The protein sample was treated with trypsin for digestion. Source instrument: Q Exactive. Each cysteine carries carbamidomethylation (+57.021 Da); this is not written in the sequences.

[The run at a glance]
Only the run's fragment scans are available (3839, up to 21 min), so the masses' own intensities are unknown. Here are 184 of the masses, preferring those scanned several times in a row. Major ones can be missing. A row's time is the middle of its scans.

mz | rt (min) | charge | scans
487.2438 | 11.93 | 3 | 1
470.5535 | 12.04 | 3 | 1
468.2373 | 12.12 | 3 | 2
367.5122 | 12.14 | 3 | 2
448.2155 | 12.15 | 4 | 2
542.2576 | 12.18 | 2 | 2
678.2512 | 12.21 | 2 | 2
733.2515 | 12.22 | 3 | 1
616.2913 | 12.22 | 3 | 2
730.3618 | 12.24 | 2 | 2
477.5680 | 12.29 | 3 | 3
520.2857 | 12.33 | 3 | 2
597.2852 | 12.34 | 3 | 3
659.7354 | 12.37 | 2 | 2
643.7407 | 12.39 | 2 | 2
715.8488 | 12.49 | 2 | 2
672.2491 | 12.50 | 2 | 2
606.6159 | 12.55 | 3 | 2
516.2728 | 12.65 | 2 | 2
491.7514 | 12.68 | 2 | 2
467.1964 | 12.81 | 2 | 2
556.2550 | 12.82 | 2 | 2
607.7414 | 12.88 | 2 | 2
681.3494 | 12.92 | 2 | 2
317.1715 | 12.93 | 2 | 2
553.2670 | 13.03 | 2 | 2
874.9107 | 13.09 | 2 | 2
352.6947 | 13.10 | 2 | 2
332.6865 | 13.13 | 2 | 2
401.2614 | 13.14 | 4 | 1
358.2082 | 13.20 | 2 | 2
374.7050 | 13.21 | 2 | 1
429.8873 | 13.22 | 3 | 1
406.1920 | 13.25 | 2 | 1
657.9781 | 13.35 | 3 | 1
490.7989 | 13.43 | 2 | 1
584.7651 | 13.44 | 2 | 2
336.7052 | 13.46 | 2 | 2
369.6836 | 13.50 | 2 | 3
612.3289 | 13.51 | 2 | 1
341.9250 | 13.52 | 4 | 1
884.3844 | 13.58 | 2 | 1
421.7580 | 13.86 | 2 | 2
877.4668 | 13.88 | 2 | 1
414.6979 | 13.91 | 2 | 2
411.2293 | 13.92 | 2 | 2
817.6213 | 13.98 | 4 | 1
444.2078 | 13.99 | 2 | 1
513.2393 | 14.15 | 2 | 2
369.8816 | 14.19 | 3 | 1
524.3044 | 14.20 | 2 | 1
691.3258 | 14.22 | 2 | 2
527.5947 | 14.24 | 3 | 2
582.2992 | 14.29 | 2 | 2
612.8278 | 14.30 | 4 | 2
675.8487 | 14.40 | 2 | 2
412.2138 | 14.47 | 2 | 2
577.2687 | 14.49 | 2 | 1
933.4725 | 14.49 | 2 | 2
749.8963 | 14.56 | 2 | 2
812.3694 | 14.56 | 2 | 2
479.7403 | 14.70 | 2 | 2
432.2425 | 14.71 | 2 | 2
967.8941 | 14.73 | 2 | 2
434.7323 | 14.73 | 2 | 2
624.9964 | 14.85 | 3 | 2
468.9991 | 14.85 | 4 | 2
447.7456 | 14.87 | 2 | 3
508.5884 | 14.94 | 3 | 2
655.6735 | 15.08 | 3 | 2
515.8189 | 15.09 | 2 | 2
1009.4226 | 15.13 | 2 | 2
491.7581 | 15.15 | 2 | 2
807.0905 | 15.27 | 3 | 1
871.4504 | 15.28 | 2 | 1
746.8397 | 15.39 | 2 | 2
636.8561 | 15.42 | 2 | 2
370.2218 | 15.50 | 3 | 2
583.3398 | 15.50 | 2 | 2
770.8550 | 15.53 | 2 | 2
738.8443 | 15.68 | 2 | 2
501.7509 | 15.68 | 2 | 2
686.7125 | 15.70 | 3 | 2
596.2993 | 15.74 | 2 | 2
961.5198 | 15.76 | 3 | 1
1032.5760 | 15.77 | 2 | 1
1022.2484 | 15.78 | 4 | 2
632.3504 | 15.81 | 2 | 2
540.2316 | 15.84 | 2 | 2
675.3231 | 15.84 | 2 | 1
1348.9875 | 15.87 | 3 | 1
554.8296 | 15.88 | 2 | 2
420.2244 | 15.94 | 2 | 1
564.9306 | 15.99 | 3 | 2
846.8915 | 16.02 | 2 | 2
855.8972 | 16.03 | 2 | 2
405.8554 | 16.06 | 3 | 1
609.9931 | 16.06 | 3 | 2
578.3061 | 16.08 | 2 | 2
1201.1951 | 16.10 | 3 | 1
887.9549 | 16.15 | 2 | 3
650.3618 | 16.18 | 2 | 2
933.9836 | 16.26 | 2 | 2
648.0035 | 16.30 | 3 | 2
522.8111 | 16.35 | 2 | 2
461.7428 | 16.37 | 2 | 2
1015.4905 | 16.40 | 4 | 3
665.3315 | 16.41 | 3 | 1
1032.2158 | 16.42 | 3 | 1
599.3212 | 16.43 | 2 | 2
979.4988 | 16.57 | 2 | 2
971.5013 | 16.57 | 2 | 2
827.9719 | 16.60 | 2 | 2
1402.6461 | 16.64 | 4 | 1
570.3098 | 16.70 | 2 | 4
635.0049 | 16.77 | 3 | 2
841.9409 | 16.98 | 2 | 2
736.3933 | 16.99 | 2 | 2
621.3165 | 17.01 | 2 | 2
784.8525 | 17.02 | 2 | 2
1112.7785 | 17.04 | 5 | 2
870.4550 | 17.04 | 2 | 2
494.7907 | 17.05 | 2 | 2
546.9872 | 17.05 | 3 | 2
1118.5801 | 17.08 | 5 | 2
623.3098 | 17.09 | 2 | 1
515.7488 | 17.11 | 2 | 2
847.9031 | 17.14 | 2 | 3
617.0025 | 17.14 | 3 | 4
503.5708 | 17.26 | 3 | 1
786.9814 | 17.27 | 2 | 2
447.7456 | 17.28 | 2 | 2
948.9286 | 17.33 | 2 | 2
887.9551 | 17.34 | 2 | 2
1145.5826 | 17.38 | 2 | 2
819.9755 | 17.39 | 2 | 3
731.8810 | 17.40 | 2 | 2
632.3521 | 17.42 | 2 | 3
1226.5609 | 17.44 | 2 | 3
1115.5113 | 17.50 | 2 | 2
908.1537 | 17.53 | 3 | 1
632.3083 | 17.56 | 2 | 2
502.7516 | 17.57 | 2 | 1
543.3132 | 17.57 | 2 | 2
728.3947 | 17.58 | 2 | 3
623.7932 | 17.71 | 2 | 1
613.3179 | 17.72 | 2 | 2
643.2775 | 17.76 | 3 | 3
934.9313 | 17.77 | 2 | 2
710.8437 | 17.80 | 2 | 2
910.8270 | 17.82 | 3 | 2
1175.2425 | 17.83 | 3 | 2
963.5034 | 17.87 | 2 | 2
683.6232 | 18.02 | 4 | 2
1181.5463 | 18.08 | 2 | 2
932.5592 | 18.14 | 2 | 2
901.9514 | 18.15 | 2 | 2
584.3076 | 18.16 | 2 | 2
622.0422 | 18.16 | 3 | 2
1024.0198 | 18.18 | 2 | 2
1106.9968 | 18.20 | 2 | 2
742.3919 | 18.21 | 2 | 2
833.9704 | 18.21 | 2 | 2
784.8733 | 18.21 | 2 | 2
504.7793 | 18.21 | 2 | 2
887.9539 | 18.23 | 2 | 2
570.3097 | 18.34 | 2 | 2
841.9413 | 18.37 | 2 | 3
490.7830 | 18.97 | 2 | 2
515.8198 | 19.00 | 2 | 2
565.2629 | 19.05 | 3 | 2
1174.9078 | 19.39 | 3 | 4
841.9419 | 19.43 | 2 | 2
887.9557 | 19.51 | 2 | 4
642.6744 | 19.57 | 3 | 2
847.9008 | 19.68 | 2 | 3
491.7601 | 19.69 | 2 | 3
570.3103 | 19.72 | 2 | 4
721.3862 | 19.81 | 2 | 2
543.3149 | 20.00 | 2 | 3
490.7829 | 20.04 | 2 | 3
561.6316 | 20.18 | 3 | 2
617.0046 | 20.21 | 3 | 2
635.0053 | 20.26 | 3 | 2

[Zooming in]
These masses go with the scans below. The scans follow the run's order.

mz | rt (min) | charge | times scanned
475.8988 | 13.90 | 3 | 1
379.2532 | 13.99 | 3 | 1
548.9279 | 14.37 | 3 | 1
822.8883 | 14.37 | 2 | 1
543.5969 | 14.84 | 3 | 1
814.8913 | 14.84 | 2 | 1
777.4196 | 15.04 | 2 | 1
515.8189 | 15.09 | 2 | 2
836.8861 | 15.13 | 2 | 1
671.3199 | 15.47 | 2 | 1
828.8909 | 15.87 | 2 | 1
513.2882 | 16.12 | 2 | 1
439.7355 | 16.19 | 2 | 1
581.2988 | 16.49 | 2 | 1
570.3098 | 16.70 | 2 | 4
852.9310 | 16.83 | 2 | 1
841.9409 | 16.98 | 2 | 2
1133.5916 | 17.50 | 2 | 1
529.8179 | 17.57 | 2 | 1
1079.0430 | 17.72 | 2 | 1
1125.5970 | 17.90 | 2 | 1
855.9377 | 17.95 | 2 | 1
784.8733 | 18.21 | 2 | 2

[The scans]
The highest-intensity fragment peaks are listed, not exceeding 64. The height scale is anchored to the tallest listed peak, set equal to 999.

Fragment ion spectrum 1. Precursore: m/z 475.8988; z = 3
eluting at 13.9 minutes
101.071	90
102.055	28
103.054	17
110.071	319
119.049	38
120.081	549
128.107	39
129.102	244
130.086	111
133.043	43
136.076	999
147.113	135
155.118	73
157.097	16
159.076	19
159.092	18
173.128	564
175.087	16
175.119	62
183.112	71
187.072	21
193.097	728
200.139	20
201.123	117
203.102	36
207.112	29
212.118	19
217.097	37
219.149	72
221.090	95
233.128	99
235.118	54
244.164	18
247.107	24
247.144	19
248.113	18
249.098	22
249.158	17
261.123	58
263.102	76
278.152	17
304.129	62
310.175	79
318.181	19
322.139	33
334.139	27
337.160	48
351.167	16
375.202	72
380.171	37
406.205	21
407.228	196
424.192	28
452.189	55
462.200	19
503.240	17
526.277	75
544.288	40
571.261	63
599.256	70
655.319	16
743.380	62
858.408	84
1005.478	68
Candidate: GYTVFDAQHPYK (99%)
Annotation: immonium Q (101.071); immonium H (110.071); immonium F (120.081); y1-H2O+ (129.102); y1-NH3+ (130.086); immonium Y (136.076); y1+ (147.113); internal-DA-CO (159.076); internal-TV-CO (173.128); internal-TV-H2O (183.112); internal-DA (187.072); a2+ (193.097); internal-TV (201.123); internal-VF-CO (219.149); b2+ (221.090); internal-PY-CO (233.128); internal-HP (235.118); internal-VF (247.144); internal-PY (261.123); internal-FD (263.102); b3-H2O+ (304.129); y2+ (310.175); b3+ (322.139); internal-FDA (334.139); internal-AQH (337.160); y3+ (407.228); internal-DAQH (452.189); internal-FDAQ (462.200); y8++ (503.240); y4-H2O+ (526.277); y4+ (544.288); y5-NH3+ (655.319); y6+ (743.380); y7+ (858.408); y8+ (1005.478)

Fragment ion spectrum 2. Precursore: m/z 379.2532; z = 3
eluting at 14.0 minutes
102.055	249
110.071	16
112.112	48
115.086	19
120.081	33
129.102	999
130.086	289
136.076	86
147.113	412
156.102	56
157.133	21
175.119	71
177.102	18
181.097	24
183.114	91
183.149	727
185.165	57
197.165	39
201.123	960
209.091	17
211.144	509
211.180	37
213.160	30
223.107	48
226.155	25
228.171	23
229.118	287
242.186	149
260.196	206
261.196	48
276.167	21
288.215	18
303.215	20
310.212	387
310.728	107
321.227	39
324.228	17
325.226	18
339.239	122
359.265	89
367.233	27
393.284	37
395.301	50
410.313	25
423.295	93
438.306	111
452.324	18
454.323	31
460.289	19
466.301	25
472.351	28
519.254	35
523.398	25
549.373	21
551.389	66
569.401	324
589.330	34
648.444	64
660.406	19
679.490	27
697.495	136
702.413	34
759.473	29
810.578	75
Candidate: VEPLKPLVIK (99%)
Annotation: immonium E (102.055); y1-H2O+ (129.102); y1-NH3+ (130.086); y1+ (147.113); a2+ (201.123); b2+ (229.118); y2-H2O+ (242.186); y2+ (260.196); y8+++ (303.215); internal-PLV (310.212); internal-PLK (339.239); y3+ (359.265); internal-PLVI (423.295); internal-KPLV (438.306); internal-LKPL (452.324); y8++ (454.323); y4+ (472.351); internal-PLKPL (549.373); y5+ (569.401); internal-PLKPLV (648.444); y6+ (697.495); b7-H2O+ (759.473); y7+ (810.578)

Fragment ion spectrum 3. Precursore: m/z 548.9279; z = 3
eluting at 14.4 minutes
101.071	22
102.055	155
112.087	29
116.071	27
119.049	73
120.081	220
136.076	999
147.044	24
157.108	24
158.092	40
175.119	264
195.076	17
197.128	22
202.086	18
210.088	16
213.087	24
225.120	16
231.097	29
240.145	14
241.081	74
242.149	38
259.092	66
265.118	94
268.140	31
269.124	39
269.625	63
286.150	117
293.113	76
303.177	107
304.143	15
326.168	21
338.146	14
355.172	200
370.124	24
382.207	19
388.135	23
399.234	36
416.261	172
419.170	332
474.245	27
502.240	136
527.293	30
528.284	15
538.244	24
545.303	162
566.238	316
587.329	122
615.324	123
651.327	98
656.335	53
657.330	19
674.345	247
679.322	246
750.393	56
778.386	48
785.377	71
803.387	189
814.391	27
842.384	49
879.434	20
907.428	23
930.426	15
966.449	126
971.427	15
Candidate: RM(ox)DFIYEEELQR (99%)
Annotation: immonium Q (101.071); immonium E (102.055); immonium R-NH3 (112.087); immonium F (120.081); immonium Y (136.076); y1-H2O+ (157.108); y1-NH3+ (158.092); y1+ (175.119); b3++ (210.088); internal-EE-CO (231.097); b2-CH4SO+ (240.145); internal-EE-H2O (241.081); internal-LQ (242.149); internal-EE (259.092); internal-YE-CO (265.118); y2-NH3+ (286.150); internal-YE (293.113); y2+ (303.177); b2+ (304.143); b3-CH4SO+ (355.172); internal-EEE-H2O (370.124); internal-EEE (388.135); y3-NH3+ (399.234); y3+ (416.261); b3+ (419.170); b4-CH4SO+ (502.240); y4-H2O+ (527.293); a4+ (538.244); y4+ (545.303); b4+ (566.238); b5-CH4SO+ (615.324); a5+ (651.327); y5-H2O+ (656.335); y5+ (674.345); b5+ (679.322); b6-CH4SO+ (778.386); y6-H2O+ (785.377); y6+ (803.387); a6+ (814.391); b6+ (842.384); b7-CH4SO+ (907.428); y7+ (966.449); b7+ (971.427)

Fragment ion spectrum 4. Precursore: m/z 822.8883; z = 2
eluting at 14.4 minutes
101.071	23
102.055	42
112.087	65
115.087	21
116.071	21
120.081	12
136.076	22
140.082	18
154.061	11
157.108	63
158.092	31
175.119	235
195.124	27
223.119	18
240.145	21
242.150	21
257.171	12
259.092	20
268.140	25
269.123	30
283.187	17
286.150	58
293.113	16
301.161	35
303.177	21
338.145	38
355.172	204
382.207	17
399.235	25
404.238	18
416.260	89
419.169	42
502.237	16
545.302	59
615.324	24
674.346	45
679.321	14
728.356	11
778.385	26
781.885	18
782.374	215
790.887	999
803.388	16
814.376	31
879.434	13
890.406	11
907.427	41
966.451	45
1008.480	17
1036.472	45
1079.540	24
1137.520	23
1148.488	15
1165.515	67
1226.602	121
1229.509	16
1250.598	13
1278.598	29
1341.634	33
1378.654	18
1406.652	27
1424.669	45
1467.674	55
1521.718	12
The same neutral mass as scan 3, in a different charge state and at about the same time. Recurring here: scan 3's b5+, y1+, y2+, y3+, y4+, y5+, y6+ and y7+.
Candidate: RM(ox)DFIYEEELQR (99%)
Annotation: immonium Q (101.071); immonium E (102.055); immonium R-NH3 (112.087); immonium F (120.081); immonium Y (136.076); y1-H2O+ (157.108); y1-NH3+ (158.092); y1+ (175.119); b2-CH4SO+ (240.145); y2-NH3+ (286.150); y2+ (303.177); b3-CH4SO+ (355.172); y3-NH3+ (399.235); y3+ (416.260); b3+ (419.169); b4-CH4SO+ (502.237); y4+ (545.302); b5-CH4SO+ (615.324); y5+ (674.346); b5+ (679.321); b6-CH4SO+ (778.385); prec-CH4SO++ (790.887); y6+ (803.388); prec-NH3++ (814.376); b7-CH4SO+ (907.427); y7+ (966.451); b8-CH4SO+ (1036.472); y8+ (1079.540); b9-CH4SO+ (1165.515); y9+ (1226.602); b9+ (1229.509); b10-CH4SO+ (1278.598); y10+ (1341.634); b11-CH4SO+ (1406.652); y11-CH4SO+ (1424.669)

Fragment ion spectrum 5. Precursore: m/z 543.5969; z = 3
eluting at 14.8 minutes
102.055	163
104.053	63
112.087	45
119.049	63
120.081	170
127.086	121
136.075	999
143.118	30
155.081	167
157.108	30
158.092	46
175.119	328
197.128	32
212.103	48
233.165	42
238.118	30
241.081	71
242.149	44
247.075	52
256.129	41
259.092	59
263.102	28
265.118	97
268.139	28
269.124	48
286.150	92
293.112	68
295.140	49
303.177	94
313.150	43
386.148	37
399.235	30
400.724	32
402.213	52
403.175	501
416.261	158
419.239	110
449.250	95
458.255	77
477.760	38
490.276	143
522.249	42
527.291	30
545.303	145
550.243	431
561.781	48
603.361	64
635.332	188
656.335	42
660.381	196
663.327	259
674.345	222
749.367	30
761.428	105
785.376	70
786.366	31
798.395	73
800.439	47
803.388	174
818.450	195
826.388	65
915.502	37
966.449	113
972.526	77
Against scan 3, the neutral mass is about 15.99 Da lighter. The peaks in common include that scan's y1+, y2+, y3+, y4+, y5+, y6+ and y7+. Moved by the same mass: scan 3's b3+ to 403.175, b4+ to 550.243, b5+ to 663.327, b6+ to 826.388.
Candidate: RMDFIYEEELQR (99%)
Annotation: immonium E (102.055); immonium M (104.053); immonium R-NH3 (112.087); immonium F (120.081); immonium Y (136.075); y1-H2O+ (157.108); y1-NH3+ (158.092); y1+ (175.119); internal-EE-H2O (241.081); internal-LQ (242.149); internal-MD (247.075); internal-EE (259.092); internal-DF (263.102); internal-YE-CO (265.118); y2-NH3+ (286.150); internal-YE (293.112); y2+ (303.177); b3-NH3+ (386.148); y3-NH3+ (399.235); b3+ (403.175); y3+ (416.261); a4+ (522.249); y4-H2O+ (527.291); y4+ (545.303); b4+ (550.243); a5+ (635.332); y5-H2O+ (656.335); b5+ (663.327); y5+ (674.345); y6-H2O+ (785.376); y6-NH3+ (786.366); a6+ (798.395); y6+ (803.388); b6+ (826.388); y7+ (966.449)

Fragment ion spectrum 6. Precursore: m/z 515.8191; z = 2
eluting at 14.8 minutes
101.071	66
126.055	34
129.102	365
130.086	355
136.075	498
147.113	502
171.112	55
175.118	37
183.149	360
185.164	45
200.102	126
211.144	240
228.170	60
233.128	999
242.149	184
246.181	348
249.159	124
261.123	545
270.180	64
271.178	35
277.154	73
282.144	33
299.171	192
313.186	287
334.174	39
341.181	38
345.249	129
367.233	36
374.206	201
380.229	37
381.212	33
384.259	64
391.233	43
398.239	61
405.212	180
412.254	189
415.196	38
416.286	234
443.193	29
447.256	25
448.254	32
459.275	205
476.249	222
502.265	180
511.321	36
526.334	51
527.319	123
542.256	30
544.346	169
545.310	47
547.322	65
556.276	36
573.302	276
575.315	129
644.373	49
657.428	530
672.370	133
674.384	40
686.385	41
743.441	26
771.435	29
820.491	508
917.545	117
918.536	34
Candidate: LPYLQAVVK (99%)
Annotation: immonium Q (101.071); y1-H2O+ (129.102); y1-NH3+ (130.086); immonium Y (136.075); y1+ (147.113); internal-AV (171.112); a2+ (183.149); internal-QA (200.102); b2+ (211.144); y2-H2O+ (228.170); internal-PY-CO (233.128); internal-LQ (242.149); y2+ (246.181); internal-YL-CO (249.159); internal-PY (261.123); internal-AVV (270.180); internal-YL (277.154); internal-QAV (299.171); internal-LQA (313.186); y3+ (345.249); b3+ (374.206); internal-QAVV (398.239); internal-YLQ (405.212); internal-LQAV (412.254); y4+ (416.286); y8++ (459.275); internal-YLQA (476.249); internal-PYLQ (502.265); y5-NH3+ (527.319); y5+ (544.346); internal-PYLQA (573.302); y6+ (657.428); internal-PYLQAV (672.370); b6+ (686.385); y7+ (820.491); y8+ (917.545)

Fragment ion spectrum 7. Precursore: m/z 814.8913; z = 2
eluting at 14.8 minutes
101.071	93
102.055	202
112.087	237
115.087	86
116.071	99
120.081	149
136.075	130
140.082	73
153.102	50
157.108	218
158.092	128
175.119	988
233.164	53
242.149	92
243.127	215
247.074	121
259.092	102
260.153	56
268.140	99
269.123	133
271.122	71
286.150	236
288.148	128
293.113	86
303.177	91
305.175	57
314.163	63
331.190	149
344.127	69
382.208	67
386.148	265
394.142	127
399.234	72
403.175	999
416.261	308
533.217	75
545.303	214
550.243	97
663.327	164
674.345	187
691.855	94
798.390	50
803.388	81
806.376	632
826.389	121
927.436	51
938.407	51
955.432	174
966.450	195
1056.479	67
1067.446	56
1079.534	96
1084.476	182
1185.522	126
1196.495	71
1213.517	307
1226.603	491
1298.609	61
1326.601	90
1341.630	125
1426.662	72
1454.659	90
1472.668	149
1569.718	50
Same neutral mass as scan 5, in a different charge state and at about the same time. The peaks in common include that scan's b6+, y1+, y2+, y3+, y4+, y5+, y6+ and y7+.
Candidate: RMDFIYEEELQR (99%)
Annotation: immonium Q (101.071); immonium E (102.055); immonium R-NH3 (112.087); immonium F (120.081); immonium Y (136.075); y1-H2O+ (157.108); y1-NH3+ (158.092); y1+ (175.119); internal-LQ (242.149); internal-MD (247.074); internal-EE (259.092); a2+ (260.153); b2-NH3+ (271.122); y2-NH3+ (286.150); b2+ (288.148); internal-YE (293.113); y2+ (303.177); b3-NH3+ (386.148); internal-MDF (394.142); y3-NH3+ (399.234); b3+ (403.175); y3+ (416.261); b4-NH3+ (533.217); y4+ (545.303); b4+ (550.243); b5+ (663.327); y5+ (674.345); a6+ (798.390); y6+ (803.388); prec-NH3++ (806.376); b6+ (826.389); a7+ (927.436); b7-NH3+ (938.407); b7+ (955.432); y7+ (966.450); a8+ (1056.479); b8-NH3+ (1067.446); y8+ (1079.534); b8+ (1084.476); a9+ (1185.522); b9-NH3+ (1196.495); b9+ (1213.517); y9+ (1226.603); a10+ (1298.609); b10+ (1326.601); y10+ (1341.630); a11+ (1426.662); b11+ (1454.659); y11+ (1472.668)

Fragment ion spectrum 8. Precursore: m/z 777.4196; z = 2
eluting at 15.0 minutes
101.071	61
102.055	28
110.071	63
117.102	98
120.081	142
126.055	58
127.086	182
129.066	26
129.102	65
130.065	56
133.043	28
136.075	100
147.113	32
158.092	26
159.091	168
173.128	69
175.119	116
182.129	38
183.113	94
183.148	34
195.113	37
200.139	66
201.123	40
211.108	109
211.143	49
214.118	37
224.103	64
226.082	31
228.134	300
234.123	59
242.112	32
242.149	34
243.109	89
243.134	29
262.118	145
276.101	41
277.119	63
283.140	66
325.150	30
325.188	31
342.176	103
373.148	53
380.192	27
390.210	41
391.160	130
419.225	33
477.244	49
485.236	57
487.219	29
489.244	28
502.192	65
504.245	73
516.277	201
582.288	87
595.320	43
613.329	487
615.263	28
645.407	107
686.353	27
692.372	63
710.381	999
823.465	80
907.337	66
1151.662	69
Candidate: VQNFELLPPPGQSK (99%)
Annotation: immonium Q (101.071); immonium E (102.055); immonium F (120.081); y1-H2O+ (129.102); y1+ (147.113); internal-LP-CO (183.148); internal-PP (195.113); a2+ (200.139); b2-NH3+ (211.108); internal-LP (211.143); b2+ (228.134); internal-NF-CO (234.123); internal-QN (243.109); internal-EL (243.134); internal-NF (262.118); internal-FE (277.119); internal-PGQ (283.140); b3-NH3+ (325.150); b3+ (342.176); internal-NFE-H2O (373.148); internal-PPGQ (380.192); internal-NFE (391.160); y4+ (419.225); internal-PPPGQ (477.244); b4+ (489.244); internal-NFEL (504.245); y5+ (516.277); y6-H2O+ (595.320); y6+ (613.329); y7-H2O+ (692.372); y7+ (710.381); y8+ (823.465)

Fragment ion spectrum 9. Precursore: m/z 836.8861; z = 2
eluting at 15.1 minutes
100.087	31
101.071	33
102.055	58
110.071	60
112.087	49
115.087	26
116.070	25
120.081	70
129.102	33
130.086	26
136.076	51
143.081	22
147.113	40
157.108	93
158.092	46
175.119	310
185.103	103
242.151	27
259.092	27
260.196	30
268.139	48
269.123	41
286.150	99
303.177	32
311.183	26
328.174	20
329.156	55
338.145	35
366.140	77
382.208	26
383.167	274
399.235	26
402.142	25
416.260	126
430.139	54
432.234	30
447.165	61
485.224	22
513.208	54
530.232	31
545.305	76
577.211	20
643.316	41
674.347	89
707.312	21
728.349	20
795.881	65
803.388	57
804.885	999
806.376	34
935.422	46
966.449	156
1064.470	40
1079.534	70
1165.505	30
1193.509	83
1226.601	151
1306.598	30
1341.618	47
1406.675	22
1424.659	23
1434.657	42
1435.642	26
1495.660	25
Against scan 4, this peptide measures about 28.00 Da heavier. Recurring here: that scan's y3+, y4+, y5+, y6+, y7+, y8+, y9+ and y10+. Shifted by that mass: that scan's b3+ to 447.165, b5+ to 707.312.
Candidate: (fo)-RM(ox)DFIYEEELQR (90%)
Annotation: immonium Q (101.071); immonium E (102.055); immonium R-NH3 (112.087); immonium F (120.081); immonium Y (136.076); a1+ (157.108); y1-NH3+ (158.092); y1+ (175.119); b1+ (185.103); b2-CH4SO+ (268.139); y2-NH3+ (286.150); y2+ (303.177); b3-CH4SO+ (383.167); y3-NH3+ (399.235); y3+ (416.260); b3-NH3+ (430.139); b3+ (447.165); b4-CH4SO+ (530.232); y4+ (545.305); b4-NH3+ (577.211); b5-CH4SO+ (643.316); y5+ (674.347); b5+ (707.312); y6+ (803.388); prec-CH4SO++ (804.885); b6-CH4SO+ (806.376); b7-CH4SO+ (935.422); y7+ (966.449); b8-CH4SO+ (1064.470); y8+ (1079.534); b9-CH4SO+ (1193.509); y9+ (1226.601); b10-CH4SO+ (1306.598); y10+ (1341.618); y11-CH4SO+ (1424.659); b11-CH4SO+ (1434.657)

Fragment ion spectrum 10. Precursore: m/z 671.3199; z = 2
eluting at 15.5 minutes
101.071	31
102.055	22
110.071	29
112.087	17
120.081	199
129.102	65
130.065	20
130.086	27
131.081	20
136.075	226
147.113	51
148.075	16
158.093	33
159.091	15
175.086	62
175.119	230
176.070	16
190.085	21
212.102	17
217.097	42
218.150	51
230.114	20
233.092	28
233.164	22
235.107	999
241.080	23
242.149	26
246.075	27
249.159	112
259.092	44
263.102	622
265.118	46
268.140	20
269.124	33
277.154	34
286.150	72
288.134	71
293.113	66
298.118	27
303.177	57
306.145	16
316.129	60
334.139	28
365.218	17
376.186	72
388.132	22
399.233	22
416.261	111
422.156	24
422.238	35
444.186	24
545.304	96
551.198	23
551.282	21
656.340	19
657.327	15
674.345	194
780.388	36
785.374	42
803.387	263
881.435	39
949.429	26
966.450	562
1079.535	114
Against scan 7, the neutral mass is about 287.14 Da lighter. Shared peaks include scan 7's y1+, y2+, y3+, y4+, y5+, y6+, y7+ and y8+. Moved by the same mass: that scan's b4+ to 263.102 (b2+ here), b5+ to 376.186 (b3+ here).
Candidate: DFIYEEELQR (99%)
Annotation: immonium Q (101.071); immonium E (102.055); immonium R-NH3 (112.087); immonium F (120.081); immonium Y (136.075); y1-NH3+ (158.093); y1+ (175.119); a2+ (235.107); internal-EE-H2O (241.080); internal-LQ (242.149); internal-IY-CO (249.159); internal-EE (259.092); b2+ (263.102); internal-YE-CO (265.118); internal-IY (277.154); y2-NH3+ (286.150); internal-YE (293.113); y2+ (303.177); b3+ (376.186); internal-EEE (388.132); y3-NH3+ (399.233); y3+ (416.261); internal-YEE (422.156); y4+ (545.304); internal-YEEE (551.198); y5-H2O+ (656.340); y5+ (674.345); y6-H2O+ (785.374); y6+ (803.387); y7-NH3+ (949.429); y7+ (966.450); y8+ (1079.535)

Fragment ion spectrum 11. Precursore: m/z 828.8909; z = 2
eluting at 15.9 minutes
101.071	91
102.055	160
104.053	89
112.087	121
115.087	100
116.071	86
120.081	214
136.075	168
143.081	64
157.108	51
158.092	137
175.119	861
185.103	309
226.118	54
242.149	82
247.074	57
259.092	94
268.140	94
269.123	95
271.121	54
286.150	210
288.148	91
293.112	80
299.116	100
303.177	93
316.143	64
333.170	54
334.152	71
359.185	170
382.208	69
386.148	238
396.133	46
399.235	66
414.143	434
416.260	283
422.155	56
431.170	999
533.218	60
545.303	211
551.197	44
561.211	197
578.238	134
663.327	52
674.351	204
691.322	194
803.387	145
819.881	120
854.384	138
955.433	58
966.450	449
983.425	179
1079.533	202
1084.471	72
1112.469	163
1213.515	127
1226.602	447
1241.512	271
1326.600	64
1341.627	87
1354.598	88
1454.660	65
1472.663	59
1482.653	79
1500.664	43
Against scan 9, this peptide measures about 15.99 Da lighter. Recurring here: that scan's y3+, y4+, y5+, y6+, y7+, y8+, y9+ and y10+. Shifted by that mass: that scan's b3+ to 431.170, b5+ to 691.322.
Candidate: (fo)-RMDFIYEEELQR (90%)
Annotation: immonium Q (101.071); immonium E (102.055); immonium M (104.053); immonium R-NH3 (112.087); immonium F (120.081); immonium Y (136.075); a1+ (157.108); y1-NH3+ (158.092); y1+ (175.119); b1+ (185.103); internal-LQ (242.149); internal-MD (247.074); internal-EE (259.092); y2-NH3+ (286.150); a2+ (288.148); internal-YE (293.112); b2-NH3+ (299.116); y2+ (303.177); b2+ (316.143); y3-NH3+ (399.235); b3-NH3+ (414.143); y3+ (416.260); internal-YEE (422.155); b3+ (431.170); y4+ (545.303); internal-YEEE (551.197); b4-NH3+ (561.211); b4+ (578.238); a5+ (663.327); y5+ (674.351); b5+ (691.322); y6+ (803.387); prec-H2O++ (819.881); b6+ (854.384); a7+ (955.433); y7+ (966.450); b7+ (983.425); y8+ (1079.533); a8+ (1084.471); b8+ (1112.469); a9+ (1213.515); y9+ (1226.602); b9+ (1241.512); a10+ (1326.600); y10+ (1341.627); b10+ (1354.598); y11-H2O+ (1454.660); y11+ (1472.663); b11+ (1482.653)

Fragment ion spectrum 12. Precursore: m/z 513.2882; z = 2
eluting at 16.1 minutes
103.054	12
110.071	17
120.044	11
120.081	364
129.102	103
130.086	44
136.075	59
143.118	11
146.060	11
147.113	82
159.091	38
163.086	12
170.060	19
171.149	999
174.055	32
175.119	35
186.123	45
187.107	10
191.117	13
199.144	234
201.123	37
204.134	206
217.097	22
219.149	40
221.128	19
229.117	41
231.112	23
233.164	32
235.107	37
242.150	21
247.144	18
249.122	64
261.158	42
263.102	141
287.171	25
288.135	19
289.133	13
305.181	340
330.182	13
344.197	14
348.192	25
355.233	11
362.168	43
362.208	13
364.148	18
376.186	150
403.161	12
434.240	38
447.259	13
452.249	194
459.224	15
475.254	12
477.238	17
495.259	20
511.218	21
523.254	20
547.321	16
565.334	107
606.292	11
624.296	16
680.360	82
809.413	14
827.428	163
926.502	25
Candidate: VVFDIFTGK (99%)
Annotation: immonium F (120.081); y1-H2O+ (129.102); y1-NH3+ (130.086); y1+ (147.113); a2+ (171.149); y2-H2O+ (186.123); y2-NH3+ (187.107); b2+ (199.144); internal-DI-CO (201.123); y2+ (204.134); internal-VF-CO (219.149); internal-FT-CO (221.128); internal-DI (229.117); internal-FT-H2O (231.112); internal-IF-CO (233.164); internal-FD-CO (235.107); internal-VF (247.144); internal-FT (249.122); internal-IF (261.158); internal-FD (263.102); y3-H2O+ (287.171); y3+ (305.181); internal-IFT-H2O (344.197); internal-VFD (362.168); internal-IFT (362.208); internal-FDI (376.186); y4-H2O+ (434.240); y4+ (452.249); internal-VFDI (475.254); internal-FDIF (523.254); y5-H2O+ (547.321); y5+ (565.334); y6+ (680.360); y7-H2O+ (809.413); y7+ (827.428); y8+ (926.502)

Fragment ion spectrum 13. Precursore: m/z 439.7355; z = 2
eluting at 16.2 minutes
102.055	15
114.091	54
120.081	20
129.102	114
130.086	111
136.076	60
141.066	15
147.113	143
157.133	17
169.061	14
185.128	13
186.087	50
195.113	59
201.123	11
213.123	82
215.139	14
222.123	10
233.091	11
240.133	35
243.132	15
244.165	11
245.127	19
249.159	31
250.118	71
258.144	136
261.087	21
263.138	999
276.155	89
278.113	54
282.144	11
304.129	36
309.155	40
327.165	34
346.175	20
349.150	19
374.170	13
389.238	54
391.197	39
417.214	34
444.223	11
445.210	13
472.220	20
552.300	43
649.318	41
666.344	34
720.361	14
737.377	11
Candidate: (fo)-LANYLEK (85%); else something unlisted (15%)
Annotation: immonium E (102.055); a1+ (114.091); y1-H2O+ (129.102); y1-NH3+ (130.086); immonium Y (136.076); y1+ (147.113); a2+ (185.128); b2-H2O+ (195.113); b2+ (213.123); y2-H2O+ (258.144); y2+ (276.155); b3-H2O+ (309.155); b3+ (327.165); internal-ANY (349.150); y3+ (389.238); internal-NYL (391.197); b4-H2O+ (472.220); y4+ (552.300); y5-NH3+ (649.318); y5+ (666.344); y6-NH3+ (720.361); y6+ (737.377)

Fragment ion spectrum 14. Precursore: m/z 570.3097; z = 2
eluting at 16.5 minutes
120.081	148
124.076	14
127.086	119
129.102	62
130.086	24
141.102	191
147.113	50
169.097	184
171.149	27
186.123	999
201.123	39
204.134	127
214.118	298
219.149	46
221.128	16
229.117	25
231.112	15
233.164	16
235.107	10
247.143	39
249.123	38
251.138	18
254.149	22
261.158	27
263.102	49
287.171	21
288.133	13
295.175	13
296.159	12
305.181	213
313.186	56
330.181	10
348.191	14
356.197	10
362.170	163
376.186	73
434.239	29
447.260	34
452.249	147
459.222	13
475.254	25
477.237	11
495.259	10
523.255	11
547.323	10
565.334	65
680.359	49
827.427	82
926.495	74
Compared with scan 12, the neutral mass is about 114.04 Da heavier. The peaks in common include scan 12's y1+, y2+, y3+, y4+, y5+, y6+, y7+ and y8+. Moved by the same mass: that scan's b2+ to 313.186 (b3+ here).
Candidate: NVVFDIFTGK (99%)
Annotation: immonium F (120.081); y1-H2O+ (129.102); y1-NH3+ (130.086); y1+ (147.113); a2+ (186.123); internal-DI-CO (201.123); y2+ (204.134); b2+ (214.118); internal-VF-CO (219.149); internal-FT-CO (221.128); internal-DI (229.117); internal-FT-H2O (231.112); internal-IF-CO (233.164); internal-FD-CO (235.107); internal-VF (247.143); internal-FT (249.123); internal-IF (261.158); internal-FD (263.102); y3-H2O+ (287.171); b3-H2O+ (295.175); b3-NH3+ (296.159); y3+ (305.181); b3+ (313.186); internal-VFD (362.170); internal-FDI (376.186); y4-H2O+ (434.239); y4+ (452.249); internal-VFDI (475.254); internal-DIFT (477.237); internal-FDIF (523.255); y5-H2O+ (547.323); y5+ (565.334); y6+ (680.359); y7+ (827.427); y8+ (926.495)

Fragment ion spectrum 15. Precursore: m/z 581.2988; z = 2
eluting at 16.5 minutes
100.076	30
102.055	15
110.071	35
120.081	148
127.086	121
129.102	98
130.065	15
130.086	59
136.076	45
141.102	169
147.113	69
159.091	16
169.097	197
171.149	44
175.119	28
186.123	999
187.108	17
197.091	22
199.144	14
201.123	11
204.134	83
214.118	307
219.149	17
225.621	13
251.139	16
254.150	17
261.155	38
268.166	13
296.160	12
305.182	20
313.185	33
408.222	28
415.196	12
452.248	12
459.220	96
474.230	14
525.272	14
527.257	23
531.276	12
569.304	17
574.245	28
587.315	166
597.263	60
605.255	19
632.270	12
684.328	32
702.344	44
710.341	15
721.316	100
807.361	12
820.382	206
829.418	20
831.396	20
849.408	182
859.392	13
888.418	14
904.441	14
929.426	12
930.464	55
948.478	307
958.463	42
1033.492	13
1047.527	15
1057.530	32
Relative to scan 14, the neutral mass is about 21.98 Da heavier. Recurring here: scan 14's b2+, b3+, y1+, y2+, y3+ and y4+. Shifted by that mass: scan 14's y6+ to 702.344, y7+ to 849.408, y8+ to 948.478.
Candidate: NVVFDIFTGK, carrying a sodium ion in place of a proton (+21.982 Da) at an undetermined site (90%)
Annotation: immonium F (120.081); y1-H2O+ (129.102); y1-NH3+ (130.086); y1+ (147.113); internal-VV-CO (171.149); a2+ (186.123); y2-NH3+ (187.108); b2-NH3+ (197.091); internal-VV (199.144); y2+ (204.134); b2+ (214.118); b3-NH3+ (296.160); y3+ (305.182); b3+ (313.185); y4+ (452.248); b5+ (597.263); y6-H2O+ (684.328); y6+ (702.344); b6+ (710.341); y7-H2O+ (831.396); y7+ (849.408); y8-H2O+ (930.464); y8+ (948.478); b8+ (958.463)

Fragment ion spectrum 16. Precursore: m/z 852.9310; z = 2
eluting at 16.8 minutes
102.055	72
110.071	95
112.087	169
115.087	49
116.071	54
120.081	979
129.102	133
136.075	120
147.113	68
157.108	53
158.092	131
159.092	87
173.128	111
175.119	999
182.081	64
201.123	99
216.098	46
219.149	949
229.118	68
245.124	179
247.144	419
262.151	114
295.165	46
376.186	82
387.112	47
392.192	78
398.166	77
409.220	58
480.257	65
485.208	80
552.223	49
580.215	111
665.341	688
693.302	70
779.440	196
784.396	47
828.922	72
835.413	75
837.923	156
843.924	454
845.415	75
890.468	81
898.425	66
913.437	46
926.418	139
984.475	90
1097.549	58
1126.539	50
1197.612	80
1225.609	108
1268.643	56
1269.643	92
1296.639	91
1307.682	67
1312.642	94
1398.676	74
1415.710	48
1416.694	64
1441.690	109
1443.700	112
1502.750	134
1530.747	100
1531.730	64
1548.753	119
Candidate: FVESGALAELSVAFSR, carrying a sodium ion in place of a proton (+21.982 Da) at an undetermined site (90%)
Annotation: immonium E (102.055); immonium R-NH3 (112.087); immonium F (120.081); y1-H2O+ (157.108); y1-NH3+ (158.092); internal-LS-CO (173.128); y1+ (175.119); internal-LS (201.123); internal-SGA (216.098); a2+ (219.149); y2-NH3+ (245.124); b2+ (247.144); y2+ (262.151); y3-NH3+ (392.192); b3+ (398.166); y3+ (409.220); y4+ (480.257); b4+ (485.208); y7+ (779.440); prec-H2O++ (843.924); y8-H2O+ (890.468); a9+ (898.425); b9+ (926.418); b11+ (1126.539); a12+ (1197.612); b12+ (1225.609); a13+ (1268.643); b13+ (1296.639); y13+ (1307.682); a14+ (1415.710); y14-NH3+ (1441.690); b14+ (1443.700); a15+ (1502.750); b15+ (1530.747)

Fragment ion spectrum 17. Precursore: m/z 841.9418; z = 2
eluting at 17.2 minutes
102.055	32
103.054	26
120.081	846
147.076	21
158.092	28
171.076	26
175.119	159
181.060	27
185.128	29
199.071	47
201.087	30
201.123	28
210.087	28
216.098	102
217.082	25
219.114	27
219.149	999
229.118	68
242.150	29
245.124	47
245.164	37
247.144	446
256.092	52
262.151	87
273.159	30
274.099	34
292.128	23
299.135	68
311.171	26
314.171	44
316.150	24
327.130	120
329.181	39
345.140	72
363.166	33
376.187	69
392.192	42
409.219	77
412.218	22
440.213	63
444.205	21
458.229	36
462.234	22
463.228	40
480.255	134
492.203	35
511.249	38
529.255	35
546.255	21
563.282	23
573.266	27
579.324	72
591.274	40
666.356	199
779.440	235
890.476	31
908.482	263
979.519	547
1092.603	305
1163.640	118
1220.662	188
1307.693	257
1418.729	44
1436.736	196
Relative to scan 16, the neutral mass is about 21.98 Da lighter. The peaks in common include that scan's b2+, y1+, y2+, y3+, y4+, y7+ and y13+. Moved by the same mass: that scan's b3+ to 376.187.
Candidate: FVESGALAELSVAFSR (99%)
Annotation: immonium E (102.055); immonium F (120.081); y1-NH3+ (158.092); y1+ (175.119); internal-AL (185.128); internal-ES-H2O (199.071); internal-AE (201.087); internal-LS (201.123); internal-SGA (216.098); internal-ES (217.082); internal-AF (219.114); a2+ (219.149); internal-VE (229.118); internal-GAL (242.150); y2-NH3+ (245.124); b2+ (247.144); y2+ (262.151); internal-LAE (314.171); internal-VES (316.150); internal-SGAL (329.181); internal-ESGA (345.140); b3+ (376.187); y3-NH3+ (392.192); y3+ (409.219); y4+ (480.255); a6+ (563.282); b6-H2O+ (573.266); y5+ (579.324); b6+ (591.274); y6+ (666.356); y7+ (779.440); y8-H2O+ (890.476); y8+ (908.482); y9+ (979.519); y10+ (1092.603); y11+ (1163.640); y12+ (1220.662); y13+ (1307.693); y14-H2O+ (1418.729); y14+ (1436.736)

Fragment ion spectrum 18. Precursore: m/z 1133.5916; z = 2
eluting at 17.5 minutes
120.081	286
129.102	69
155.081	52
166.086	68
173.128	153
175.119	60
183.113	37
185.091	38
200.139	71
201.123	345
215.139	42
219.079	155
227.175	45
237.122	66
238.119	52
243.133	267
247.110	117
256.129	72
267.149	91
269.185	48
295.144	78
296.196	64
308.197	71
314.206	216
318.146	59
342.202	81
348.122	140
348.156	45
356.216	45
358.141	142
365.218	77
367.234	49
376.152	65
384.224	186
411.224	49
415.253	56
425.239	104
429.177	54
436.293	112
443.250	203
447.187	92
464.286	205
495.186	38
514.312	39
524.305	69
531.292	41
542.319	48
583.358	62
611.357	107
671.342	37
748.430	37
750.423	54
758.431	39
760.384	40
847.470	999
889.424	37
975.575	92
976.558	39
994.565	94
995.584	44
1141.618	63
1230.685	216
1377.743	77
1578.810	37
Candidate: SLLEVM(ox)AEFPSAKPPLGVFFA (99%)
Annotation: immonium F (120.081); a2+ (173.128); b2-H2O+ (183.113); internal-PS (185.091); internal-AK (200.139); b2+ (201.123); internal-LE-CO (215.139); internal-M(ox)A (219.079); internal-LL (227.175); y2+ (237.122); internal-PSA-H2O (238.119); internal-LE (243.133); internal-VM(ox) (247.110); internal-PSA (256.129); internal-FF-CO (267.149); internal-FF (295.144); b3-H2O+ (296.196); internal-PPL (308.197); b3+ (314.206); internal-VM(ox)A (318.146); internal-LEV (342.202); internal-M(ox)AE (348.122); internal-AEF (348.156); internal-LLE (356.216); internal-EVM(ox)-H2O (358.141); internal-PPLG (365.218); internal-PLGV (367.234); internal-EVM(ox) (376.152); internal-PSAK (384.224); a4+ (415.253); b4-H2O+ (425.239); internal-KPPL (436.293); b4+ (443.250); internal-EVM(ox)A (447.187); internal-PPLGV (464.286); internal-M(ox)AEF (495.186); b5-H2O+ (524.305); b5+ (542.319); internal-PPLGVF (611.357); b6-H2O+ (671.342); y7+ (750.423); b7+ (760.384); y8+ (847.470); b8+ (889.424); y9+ (975.575); y12+ (1230.685); y13+ (1377.743)

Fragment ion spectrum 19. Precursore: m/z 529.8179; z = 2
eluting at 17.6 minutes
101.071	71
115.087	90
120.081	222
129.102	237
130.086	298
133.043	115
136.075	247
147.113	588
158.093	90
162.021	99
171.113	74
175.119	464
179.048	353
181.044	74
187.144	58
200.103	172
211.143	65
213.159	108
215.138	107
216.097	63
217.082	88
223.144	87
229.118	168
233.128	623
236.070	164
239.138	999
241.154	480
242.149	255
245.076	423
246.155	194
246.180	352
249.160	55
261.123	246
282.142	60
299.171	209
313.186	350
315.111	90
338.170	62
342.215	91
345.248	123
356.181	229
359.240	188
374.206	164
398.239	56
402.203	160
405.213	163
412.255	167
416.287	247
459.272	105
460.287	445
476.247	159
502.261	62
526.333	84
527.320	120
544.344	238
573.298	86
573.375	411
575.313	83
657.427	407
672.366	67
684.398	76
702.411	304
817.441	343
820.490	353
Relative to scan 6, this peptide measures about 28.00 Da heavier. Recurring here: that scan's y1+, y2+, y3+, y4+, y5+, y6+, y7+ and y8++. Shifted by that mass: scan 6's b2+ to 239.138, b3+ to 402.203.
Candidate: (fo)-LPYLQAVVK (85%); else something unlisted (15%)
Annotation: immonium Q (101.071); y1-H2O+ (129.102); y1-NH3+ (130.086); immonium Y (136.075); y1+ (147.113); a2+ (211.143); b2+ (239.138); y2+ (246.180); internal-QAV (299.171); internal-LQA (313.186); y3+ (345.248); a3+ (374.206); internal-QAVV (398.239); b3+ (402.203); internal-YLQ (405.213); internal-LQAV (412.255); y4+ (416.287); y8++ (459.272); internal-YLQA (476.247); internal-PYLQ (502.261); y5-NH3+ (527.320); y5+ (544.344); internal-PYLQA (573.298); y6+ (657.427); internal-PYLQAV (672.366); y7+ (820.490)

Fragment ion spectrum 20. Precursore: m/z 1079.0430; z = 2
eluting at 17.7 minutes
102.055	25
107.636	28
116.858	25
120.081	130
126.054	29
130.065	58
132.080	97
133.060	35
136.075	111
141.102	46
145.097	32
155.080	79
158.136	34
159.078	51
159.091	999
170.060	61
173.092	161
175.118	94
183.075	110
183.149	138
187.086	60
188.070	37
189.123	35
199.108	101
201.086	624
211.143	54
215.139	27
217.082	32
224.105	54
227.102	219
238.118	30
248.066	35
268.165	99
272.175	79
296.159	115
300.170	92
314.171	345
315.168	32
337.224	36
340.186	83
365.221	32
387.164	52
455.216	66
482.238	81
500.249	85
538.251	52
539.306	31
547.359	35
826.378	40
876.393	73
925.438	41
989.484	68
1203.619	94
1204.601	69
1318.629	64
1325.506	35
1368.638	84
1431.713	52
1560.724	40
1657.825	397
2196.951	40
Candidate: EALWPELDTILREEGDTAV (99%)
Annotation: a1+ (102.055); immonium W (159.091); a2+ (173.092); b2-H2O+ (183.075); y2+ (189.123); internal-PE-CO (199.108); b2+ (201.086); internal-TI (215.139); internal-DT (217.082); internal-PE (227.102); internal-LW-CO (272.175); b3-H2O+ (296.159); internal-LW (300.170); b3+ (314.171); internal-PEL (340.186); internal-PELD (455.216); b4-H2O+ (482.238); b4+ (500.249); y8+ (876.393); b16-H2O++ (925.438); y9+ (989.484); y11+ (1203.619); y12+ (1318.629); y13+ (1431.713); y15+ (1657.825)

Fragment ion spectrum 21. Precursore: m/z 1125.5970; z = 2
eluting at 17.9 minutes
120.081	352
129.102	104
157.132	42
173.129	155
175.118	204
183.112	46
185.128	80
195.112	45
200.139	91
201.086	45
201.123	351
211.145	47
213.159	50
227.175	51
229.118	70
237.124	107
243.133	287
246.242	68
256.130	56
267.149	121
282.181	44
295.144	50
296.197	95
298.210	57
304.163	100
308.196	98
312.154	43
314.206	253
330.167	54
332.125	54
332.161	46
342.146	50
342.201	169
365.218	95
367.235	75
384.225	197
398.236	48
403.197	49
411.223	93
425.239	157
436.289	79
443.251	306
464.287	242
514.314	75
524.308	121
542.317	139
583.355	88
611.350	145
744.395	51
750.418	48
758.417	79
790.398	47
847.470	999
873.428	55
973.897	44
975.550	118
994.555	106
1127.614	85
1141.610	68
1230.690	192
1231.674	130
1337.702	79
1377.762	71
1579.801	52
Compared with scan 18, this peptide measures about 15.99 Da lighter. Recurring here: that scan's b3+, b4+, b5+, y2+, y7+, y8+, y12+ and y13+. Shifted by that mass: scan 18's b7+ to 744.395, b8+ to 873.428.
Candidate: SLLEVMAEFPSAKPPLGVFFA (99%)
Annotation: immonium F (120.081); a2+ (173.129); b2-H2O+ (183.112); internal-PP (195.112); internal-AK (200.139); internal-AE (201.086); b2+ (201.123); internal-PL (211.145); internal-LL (227.175); internal-EV (229.118); y2+ (237.124); internal-LE (243.133); internal-PSA (256.130); internal-FF-CO (267.149); internal-FF (295.144); b3-H2O+ (296.197); internal-GVF (304.163); internal-PPL (308.196); b3+ (314.206); internal-MAE (332.125); internal-FPS (332.161); internal-LEV (342.201); internal-PPLG (365.218); internal-PLGV (367.235); internal-PSAK (384.225); internal-FPSA (403.197); b4-H2O+ (425.239); internal-KPPL (436.289); b4+ (443.251); internal-PPLGV (464.287); b5-H2O+ (524.308); b5+ (542.317); internal-PPLGVF (611.350); b7+ (744.395); y7+ (750.418); b15-H2O++ (790.398); y8+ (847.470); b8+ (873.428); y9+ (975.550); y12+ (1230.690); y13+ (1377.762); b15-H2O+ (1579.801)

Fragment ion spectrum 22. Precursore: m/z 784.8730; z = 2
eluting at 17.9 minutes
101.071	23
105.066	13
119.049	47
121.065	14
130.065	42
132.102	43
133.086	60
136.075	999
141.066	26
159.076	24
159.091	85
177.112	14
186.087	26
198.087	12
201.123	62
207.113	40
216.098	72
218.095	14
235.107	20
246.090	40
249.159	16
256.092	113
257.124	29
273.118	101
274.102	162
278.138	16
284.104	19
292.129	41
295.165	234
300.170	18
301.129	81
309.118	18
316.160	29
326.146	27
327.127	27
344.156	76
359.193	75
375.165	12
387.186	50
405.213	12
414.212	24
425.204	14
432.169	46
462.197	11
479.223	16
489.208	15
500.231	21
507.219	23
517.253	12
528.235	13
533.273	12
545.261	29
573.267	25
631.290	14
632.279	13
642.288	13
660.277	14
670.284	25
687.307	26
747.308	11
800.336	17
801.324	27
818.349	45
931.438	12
Candidate: ASDIWNMISQGAYL (99%)
Annotation: immonium Q (101.071); y1+ (132.102); immonium Y (136.075); b2-H2O+ (141.066); b2+ (159.076); immonium W (159.091); internal-QG (186.087); internal-SQ-H2O (198.087); internal-IS (201.123); internal-AY-CO (207.113); internal-SQ (216.098); internal-NM-CO (218.095); internal-AY (235.107); internal-NM (246.090); b3-H2O+ (256.092); internal-QGA (257.124); internal-SQG (273.118); b3+ (274.102); internal-GAY (292.129); y2+ (295.165); internal-IW (300.170); internal-WN (301.129); internal-SQGA (344.156); a4+ (359.193); b4+ (387.186); y4-H2O+ (405.213); internal-IWN (414.212); internal-WNM (432.169); b5+ (573.267); b6-NH3+ (670.284); b6+ (687.307); b7-H2O+ (800.336); b7-NH3+ (801.324); b7+ (818.349); b8+ (931.438)

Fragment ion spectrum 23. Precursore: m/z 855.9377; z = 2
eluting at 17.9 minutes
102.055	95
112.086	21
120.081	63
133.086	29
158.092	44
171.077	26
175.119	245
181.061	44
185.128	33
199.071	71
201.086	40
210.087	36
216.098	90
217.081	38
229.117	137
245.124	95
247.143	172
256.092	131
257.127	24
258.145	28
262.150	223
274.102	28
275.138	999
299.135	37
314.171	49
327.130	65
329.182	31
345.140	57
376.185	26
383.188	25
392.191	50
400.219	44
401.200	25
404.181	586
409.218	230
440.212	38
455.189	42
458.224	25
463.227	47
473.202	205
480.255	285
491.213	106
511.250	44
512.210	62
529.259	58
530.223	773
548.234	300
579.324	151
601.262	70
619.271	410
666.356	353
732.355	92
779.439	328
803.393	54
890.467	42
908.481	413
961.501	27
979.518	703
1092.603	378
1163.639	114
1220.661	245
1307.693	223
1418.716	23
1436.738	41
Compared with scan 17, the neutral mass is about 27.99 Da heavier. Recurring here: scan 17's y7+, y8+, y9+, y10+, y11+, y12+, y13+ and y14+. Moved by the same mass: that scan's b2+ to 275.138, b3+ to 404.181, b6+ to 619.271.
Candidate: (fo)-FVESGALAELSVAFSR (85%); else something unlisted (15%)
Annotation: immonium E (102.055); immonium R-NH3 (112.086); immonium F (120.081); y1-NH3+ (158.092); y1+ (175.119); internal-AL (185.128); internal-ES-H2O (199.071); internal-AE (201.086); internal-SGA (216.098); internal-ES (217.081); internal-VE (229.117); y2-NH3+ (245.124); a2+ (247.143); internal-ESG-H2O (256.092); b2-H2O+ (257.127); internal-SVA (258.145); y2+ (262.150); internal-ESG (274.102); b2+ (275.138); internal-LAE (314.171); internal-SGAL (329.182); internal-ESGA (345.140); a3+ (376.185); y3-NH3+ (392.191); internal-AELS (401.200); b3+ (404.181); y3+ (409.218); y4-NH3+ (463.227); b4-H2O+ (473.202); y4+ (480.255); b4+ (491.213); b5-H2O+ (530.223); b5+ (548.234); y5+ (579.324); b6-H2O+ (601.262); b6+ (619.271); y6+ (666.356); b7+ (732.355); y7+ (779.439); b8+ (803.393); y8-H2O+ (890.467); y8+ (908.481); y9-H2O+ (961.501); y9+ (979.518); y10+ (1092.603); y11+ (1163.639); y12+ (1220.661); y13+ (1307.693); y14-H2O+ (1418.716); y14+ (1436.738)

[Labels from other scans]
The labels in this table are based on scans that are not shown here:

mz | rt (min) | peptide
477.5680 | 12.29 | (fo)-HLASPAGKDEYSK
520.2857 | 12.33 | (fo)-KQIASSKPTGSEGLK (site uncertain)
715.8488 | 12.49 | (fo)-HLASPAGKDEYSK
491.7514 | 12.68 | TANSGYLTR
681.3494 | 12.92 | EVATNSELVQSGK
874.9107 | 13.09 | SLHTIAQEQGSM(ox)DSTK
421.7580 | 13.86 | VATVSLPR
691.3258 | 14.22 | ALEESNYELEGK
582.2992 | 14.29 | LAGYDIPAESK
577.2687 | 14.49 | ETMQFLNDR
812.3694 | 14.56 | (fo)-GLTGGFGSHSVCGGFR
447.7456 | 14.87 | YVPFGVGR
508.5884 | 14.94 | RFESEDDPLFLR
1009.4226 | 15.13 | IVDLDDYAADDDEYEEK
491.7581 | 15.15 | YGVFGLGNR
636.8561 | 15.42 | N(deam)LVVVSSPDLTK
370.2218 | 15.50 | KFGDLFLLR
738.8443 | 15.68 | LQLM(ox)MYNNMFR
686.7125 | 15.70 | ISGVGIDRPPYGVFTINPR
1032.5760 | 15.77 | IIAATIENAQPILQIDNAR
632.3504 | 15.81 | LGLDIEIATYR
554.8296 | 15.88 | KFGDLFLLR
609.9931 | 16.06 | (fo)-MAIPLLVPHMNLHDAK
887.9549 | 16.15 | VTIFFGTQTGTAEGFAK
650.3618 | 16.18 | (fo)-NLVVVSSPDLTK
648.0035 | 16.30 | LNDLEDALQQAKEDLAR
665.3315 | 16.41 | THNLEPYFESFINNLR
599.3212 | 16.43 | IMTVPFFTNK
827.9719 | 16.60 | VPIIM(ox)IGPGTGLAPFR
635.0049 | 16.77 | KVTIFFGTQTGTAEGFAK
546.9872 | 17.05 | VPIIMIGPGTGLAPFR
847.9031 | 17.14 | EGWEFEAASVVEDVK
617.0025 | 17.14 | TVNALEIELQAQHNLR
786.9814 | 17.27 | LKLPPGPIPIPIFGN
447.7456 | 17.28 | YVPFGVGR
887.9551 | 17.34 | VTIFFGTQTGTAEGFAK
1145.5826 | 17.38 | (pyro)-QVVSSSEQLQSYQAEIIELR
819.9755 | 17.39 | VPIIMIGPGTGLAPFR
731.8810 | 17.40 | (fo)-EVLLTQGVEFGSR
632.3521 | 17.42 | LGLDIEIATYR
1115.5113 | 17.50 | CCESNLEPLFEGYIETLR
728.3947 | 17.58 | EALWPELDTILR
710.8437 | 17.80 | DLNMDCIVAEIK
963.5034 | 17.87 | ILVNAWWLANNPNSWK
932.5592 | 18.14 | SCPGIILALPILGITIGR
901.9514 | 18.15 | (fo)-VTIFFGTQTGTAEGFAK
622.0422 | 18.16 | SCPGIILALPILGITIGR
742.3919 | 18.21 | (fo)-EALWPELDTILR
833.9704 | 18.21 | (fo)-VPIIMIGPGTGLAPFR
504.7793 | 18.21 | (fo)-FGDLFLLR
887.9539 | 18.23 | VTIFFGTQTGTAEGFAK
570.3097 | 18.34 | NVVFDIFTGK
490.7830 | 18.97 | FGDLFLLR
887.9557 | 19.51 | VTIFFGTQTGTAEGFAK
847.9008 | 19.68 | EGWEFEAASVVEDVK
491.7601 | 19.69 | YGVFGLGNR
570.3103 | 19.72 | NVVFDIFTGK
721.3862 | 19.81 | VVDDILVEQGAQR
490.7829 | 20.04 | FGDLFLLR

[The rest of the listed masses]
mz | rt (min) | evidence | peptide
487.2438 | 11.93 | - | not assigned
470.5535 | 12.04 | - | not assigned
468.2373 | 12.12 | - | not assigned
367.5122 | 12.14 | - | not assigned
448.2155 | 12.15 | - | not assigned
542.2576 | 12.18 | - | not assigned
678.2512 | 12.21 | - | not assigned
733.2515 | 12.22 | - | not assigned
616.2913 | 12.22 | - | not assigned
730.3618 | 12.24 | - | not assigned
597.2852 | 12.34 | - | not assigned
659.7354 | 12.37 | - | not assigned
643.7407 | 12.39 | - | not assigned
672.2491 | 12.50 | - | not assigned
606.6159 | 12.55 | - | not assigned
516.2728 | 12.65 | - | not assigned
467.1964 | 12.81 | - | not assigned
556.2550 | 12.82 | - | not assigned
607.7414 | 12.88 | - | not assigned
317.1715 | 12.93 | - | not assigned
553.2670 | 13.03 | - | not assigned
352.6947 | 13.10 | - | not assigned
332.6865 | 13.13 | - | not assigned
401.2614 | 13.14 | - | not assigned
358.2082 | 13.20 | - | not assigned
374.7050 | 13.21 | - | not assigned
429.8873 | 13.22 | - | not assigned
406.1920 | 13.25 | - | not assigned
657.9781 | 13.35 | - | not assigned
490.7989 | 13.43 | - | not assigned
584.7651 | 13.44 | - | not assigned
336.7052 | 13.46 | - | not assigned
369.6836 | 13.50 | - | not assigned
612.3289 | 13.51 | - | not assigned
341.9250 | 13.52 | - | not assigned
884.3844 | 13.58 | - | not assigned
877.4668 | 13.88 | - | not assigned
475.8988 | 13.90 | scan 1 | GYTVFDAQHPYK
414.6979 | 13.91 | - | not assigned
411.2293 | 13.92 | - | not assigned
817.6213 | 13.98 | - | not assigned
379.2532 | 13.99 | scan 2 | VEPLKPLVIK
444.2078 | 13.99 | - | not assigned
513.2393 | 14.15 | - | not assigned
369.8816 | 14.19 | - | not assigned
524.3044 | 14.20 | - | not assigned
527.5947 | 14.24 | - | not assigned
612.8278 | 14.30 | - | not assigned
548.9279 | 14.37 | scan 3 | RM(ox)DFIYEEELQR
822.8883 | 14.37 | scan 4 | RM(ox)DFIYEEELQR
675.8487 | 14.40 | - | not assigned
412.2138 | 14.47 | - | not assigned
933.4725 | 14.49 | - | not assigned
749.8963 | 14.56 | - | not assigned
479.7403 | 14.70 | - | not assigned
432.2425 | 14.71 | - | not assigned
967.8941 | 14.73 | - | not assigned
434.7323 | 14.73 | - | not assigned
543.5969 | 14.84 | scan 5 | RMDFIYEEELQR
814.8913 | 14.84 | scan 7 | RMDFIYEEELQR
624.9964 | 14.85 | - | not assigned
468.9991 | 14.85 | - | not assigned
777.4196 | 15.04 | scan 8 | VQNFELLPPPGQSK
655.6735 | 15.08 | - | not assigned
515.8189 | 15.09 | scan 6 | LPYLQAVVK
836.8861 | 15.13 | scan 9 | (fo)-RM(ox)DFIYEEELQR
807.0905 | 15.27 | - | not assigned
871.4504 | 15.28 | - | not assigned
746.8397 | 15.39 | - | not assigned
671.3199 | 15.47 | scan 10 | DFIYEEELQR
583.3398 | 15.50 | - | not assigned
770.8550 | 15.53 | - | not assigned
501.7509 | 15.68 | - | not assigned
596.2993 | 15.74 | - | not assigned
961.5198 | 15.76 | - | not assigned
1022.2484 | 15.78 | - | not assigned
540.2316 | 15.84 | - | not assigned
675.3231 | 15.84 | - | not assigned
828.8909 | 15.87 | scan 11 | (fo)-RMDFIYEEELQR
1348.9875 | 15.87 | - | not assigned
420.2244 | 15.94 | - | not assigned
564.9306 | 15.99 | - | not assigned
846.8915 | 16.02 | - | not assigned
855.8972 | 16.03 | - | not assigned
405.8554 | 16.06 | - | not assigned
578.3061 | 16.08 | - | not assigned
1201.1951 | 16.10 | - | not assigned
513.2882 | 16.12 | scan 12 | VVFDIFTGK
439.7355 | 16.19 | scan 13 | (fo)-LANYLEK
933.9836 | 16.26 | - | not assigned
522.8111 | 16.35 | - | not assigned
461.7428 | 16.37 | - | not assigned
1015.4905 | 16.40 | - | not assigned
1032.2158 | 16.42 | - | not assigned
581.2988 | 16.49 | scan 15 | NVVFDIFTGK, carrying a sodium ion in place of a proton (+21.982 Da) at an undetermined site
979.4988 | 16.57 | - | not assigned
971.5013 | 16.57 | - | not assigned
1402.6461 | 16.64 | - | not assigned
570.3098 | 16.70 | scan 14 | NVVFDIFTGK
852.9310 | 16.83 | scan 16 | FVESGALAELSVAFSR plus a sodium ion in place of a proton (+21.982 Da), site not determined
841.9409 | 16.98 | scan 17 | FVESGALAELSVAFSR
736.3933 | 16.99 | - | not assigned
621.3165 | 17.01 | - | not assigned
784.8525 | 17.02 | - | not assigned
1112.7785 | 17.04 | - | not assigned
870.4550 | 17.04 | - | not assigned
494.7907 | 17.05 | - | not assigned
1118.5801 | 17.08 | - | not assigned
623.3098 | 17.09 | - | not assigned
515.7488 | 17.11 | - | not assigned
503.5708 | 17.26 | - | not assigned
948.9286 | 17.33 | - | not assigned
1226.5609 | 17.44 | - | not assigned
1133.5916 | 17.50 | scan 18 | SLLEVM(ox)AEFPSAKPPLGVFFA
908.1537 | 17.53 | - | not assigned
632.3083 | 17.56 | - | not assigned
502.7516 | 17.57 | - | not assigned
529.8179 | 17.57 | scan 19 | (fo)-LPYLQAVVK
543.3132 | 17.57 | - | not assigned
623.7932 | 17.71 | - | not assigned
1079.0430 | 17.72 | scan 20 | EALWPELDTILREEGDTAV
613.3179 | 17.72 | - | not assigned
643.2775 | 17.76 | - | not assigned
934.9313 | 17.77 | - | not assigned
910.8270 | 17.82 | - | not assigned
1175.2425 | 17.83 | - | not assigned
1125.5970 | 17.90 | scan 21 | SLLEVMAEFPSAKPPLGVFFA
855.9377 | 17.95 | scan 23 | (fo)-FVESGALAELSVAFSR
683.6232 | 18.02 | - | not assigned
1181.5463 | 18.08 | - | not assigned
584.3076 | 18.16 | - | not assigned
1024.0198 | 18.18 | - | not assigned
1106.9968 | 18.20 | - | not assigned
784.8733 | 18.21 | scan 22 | ASDIWNMISQGAYL
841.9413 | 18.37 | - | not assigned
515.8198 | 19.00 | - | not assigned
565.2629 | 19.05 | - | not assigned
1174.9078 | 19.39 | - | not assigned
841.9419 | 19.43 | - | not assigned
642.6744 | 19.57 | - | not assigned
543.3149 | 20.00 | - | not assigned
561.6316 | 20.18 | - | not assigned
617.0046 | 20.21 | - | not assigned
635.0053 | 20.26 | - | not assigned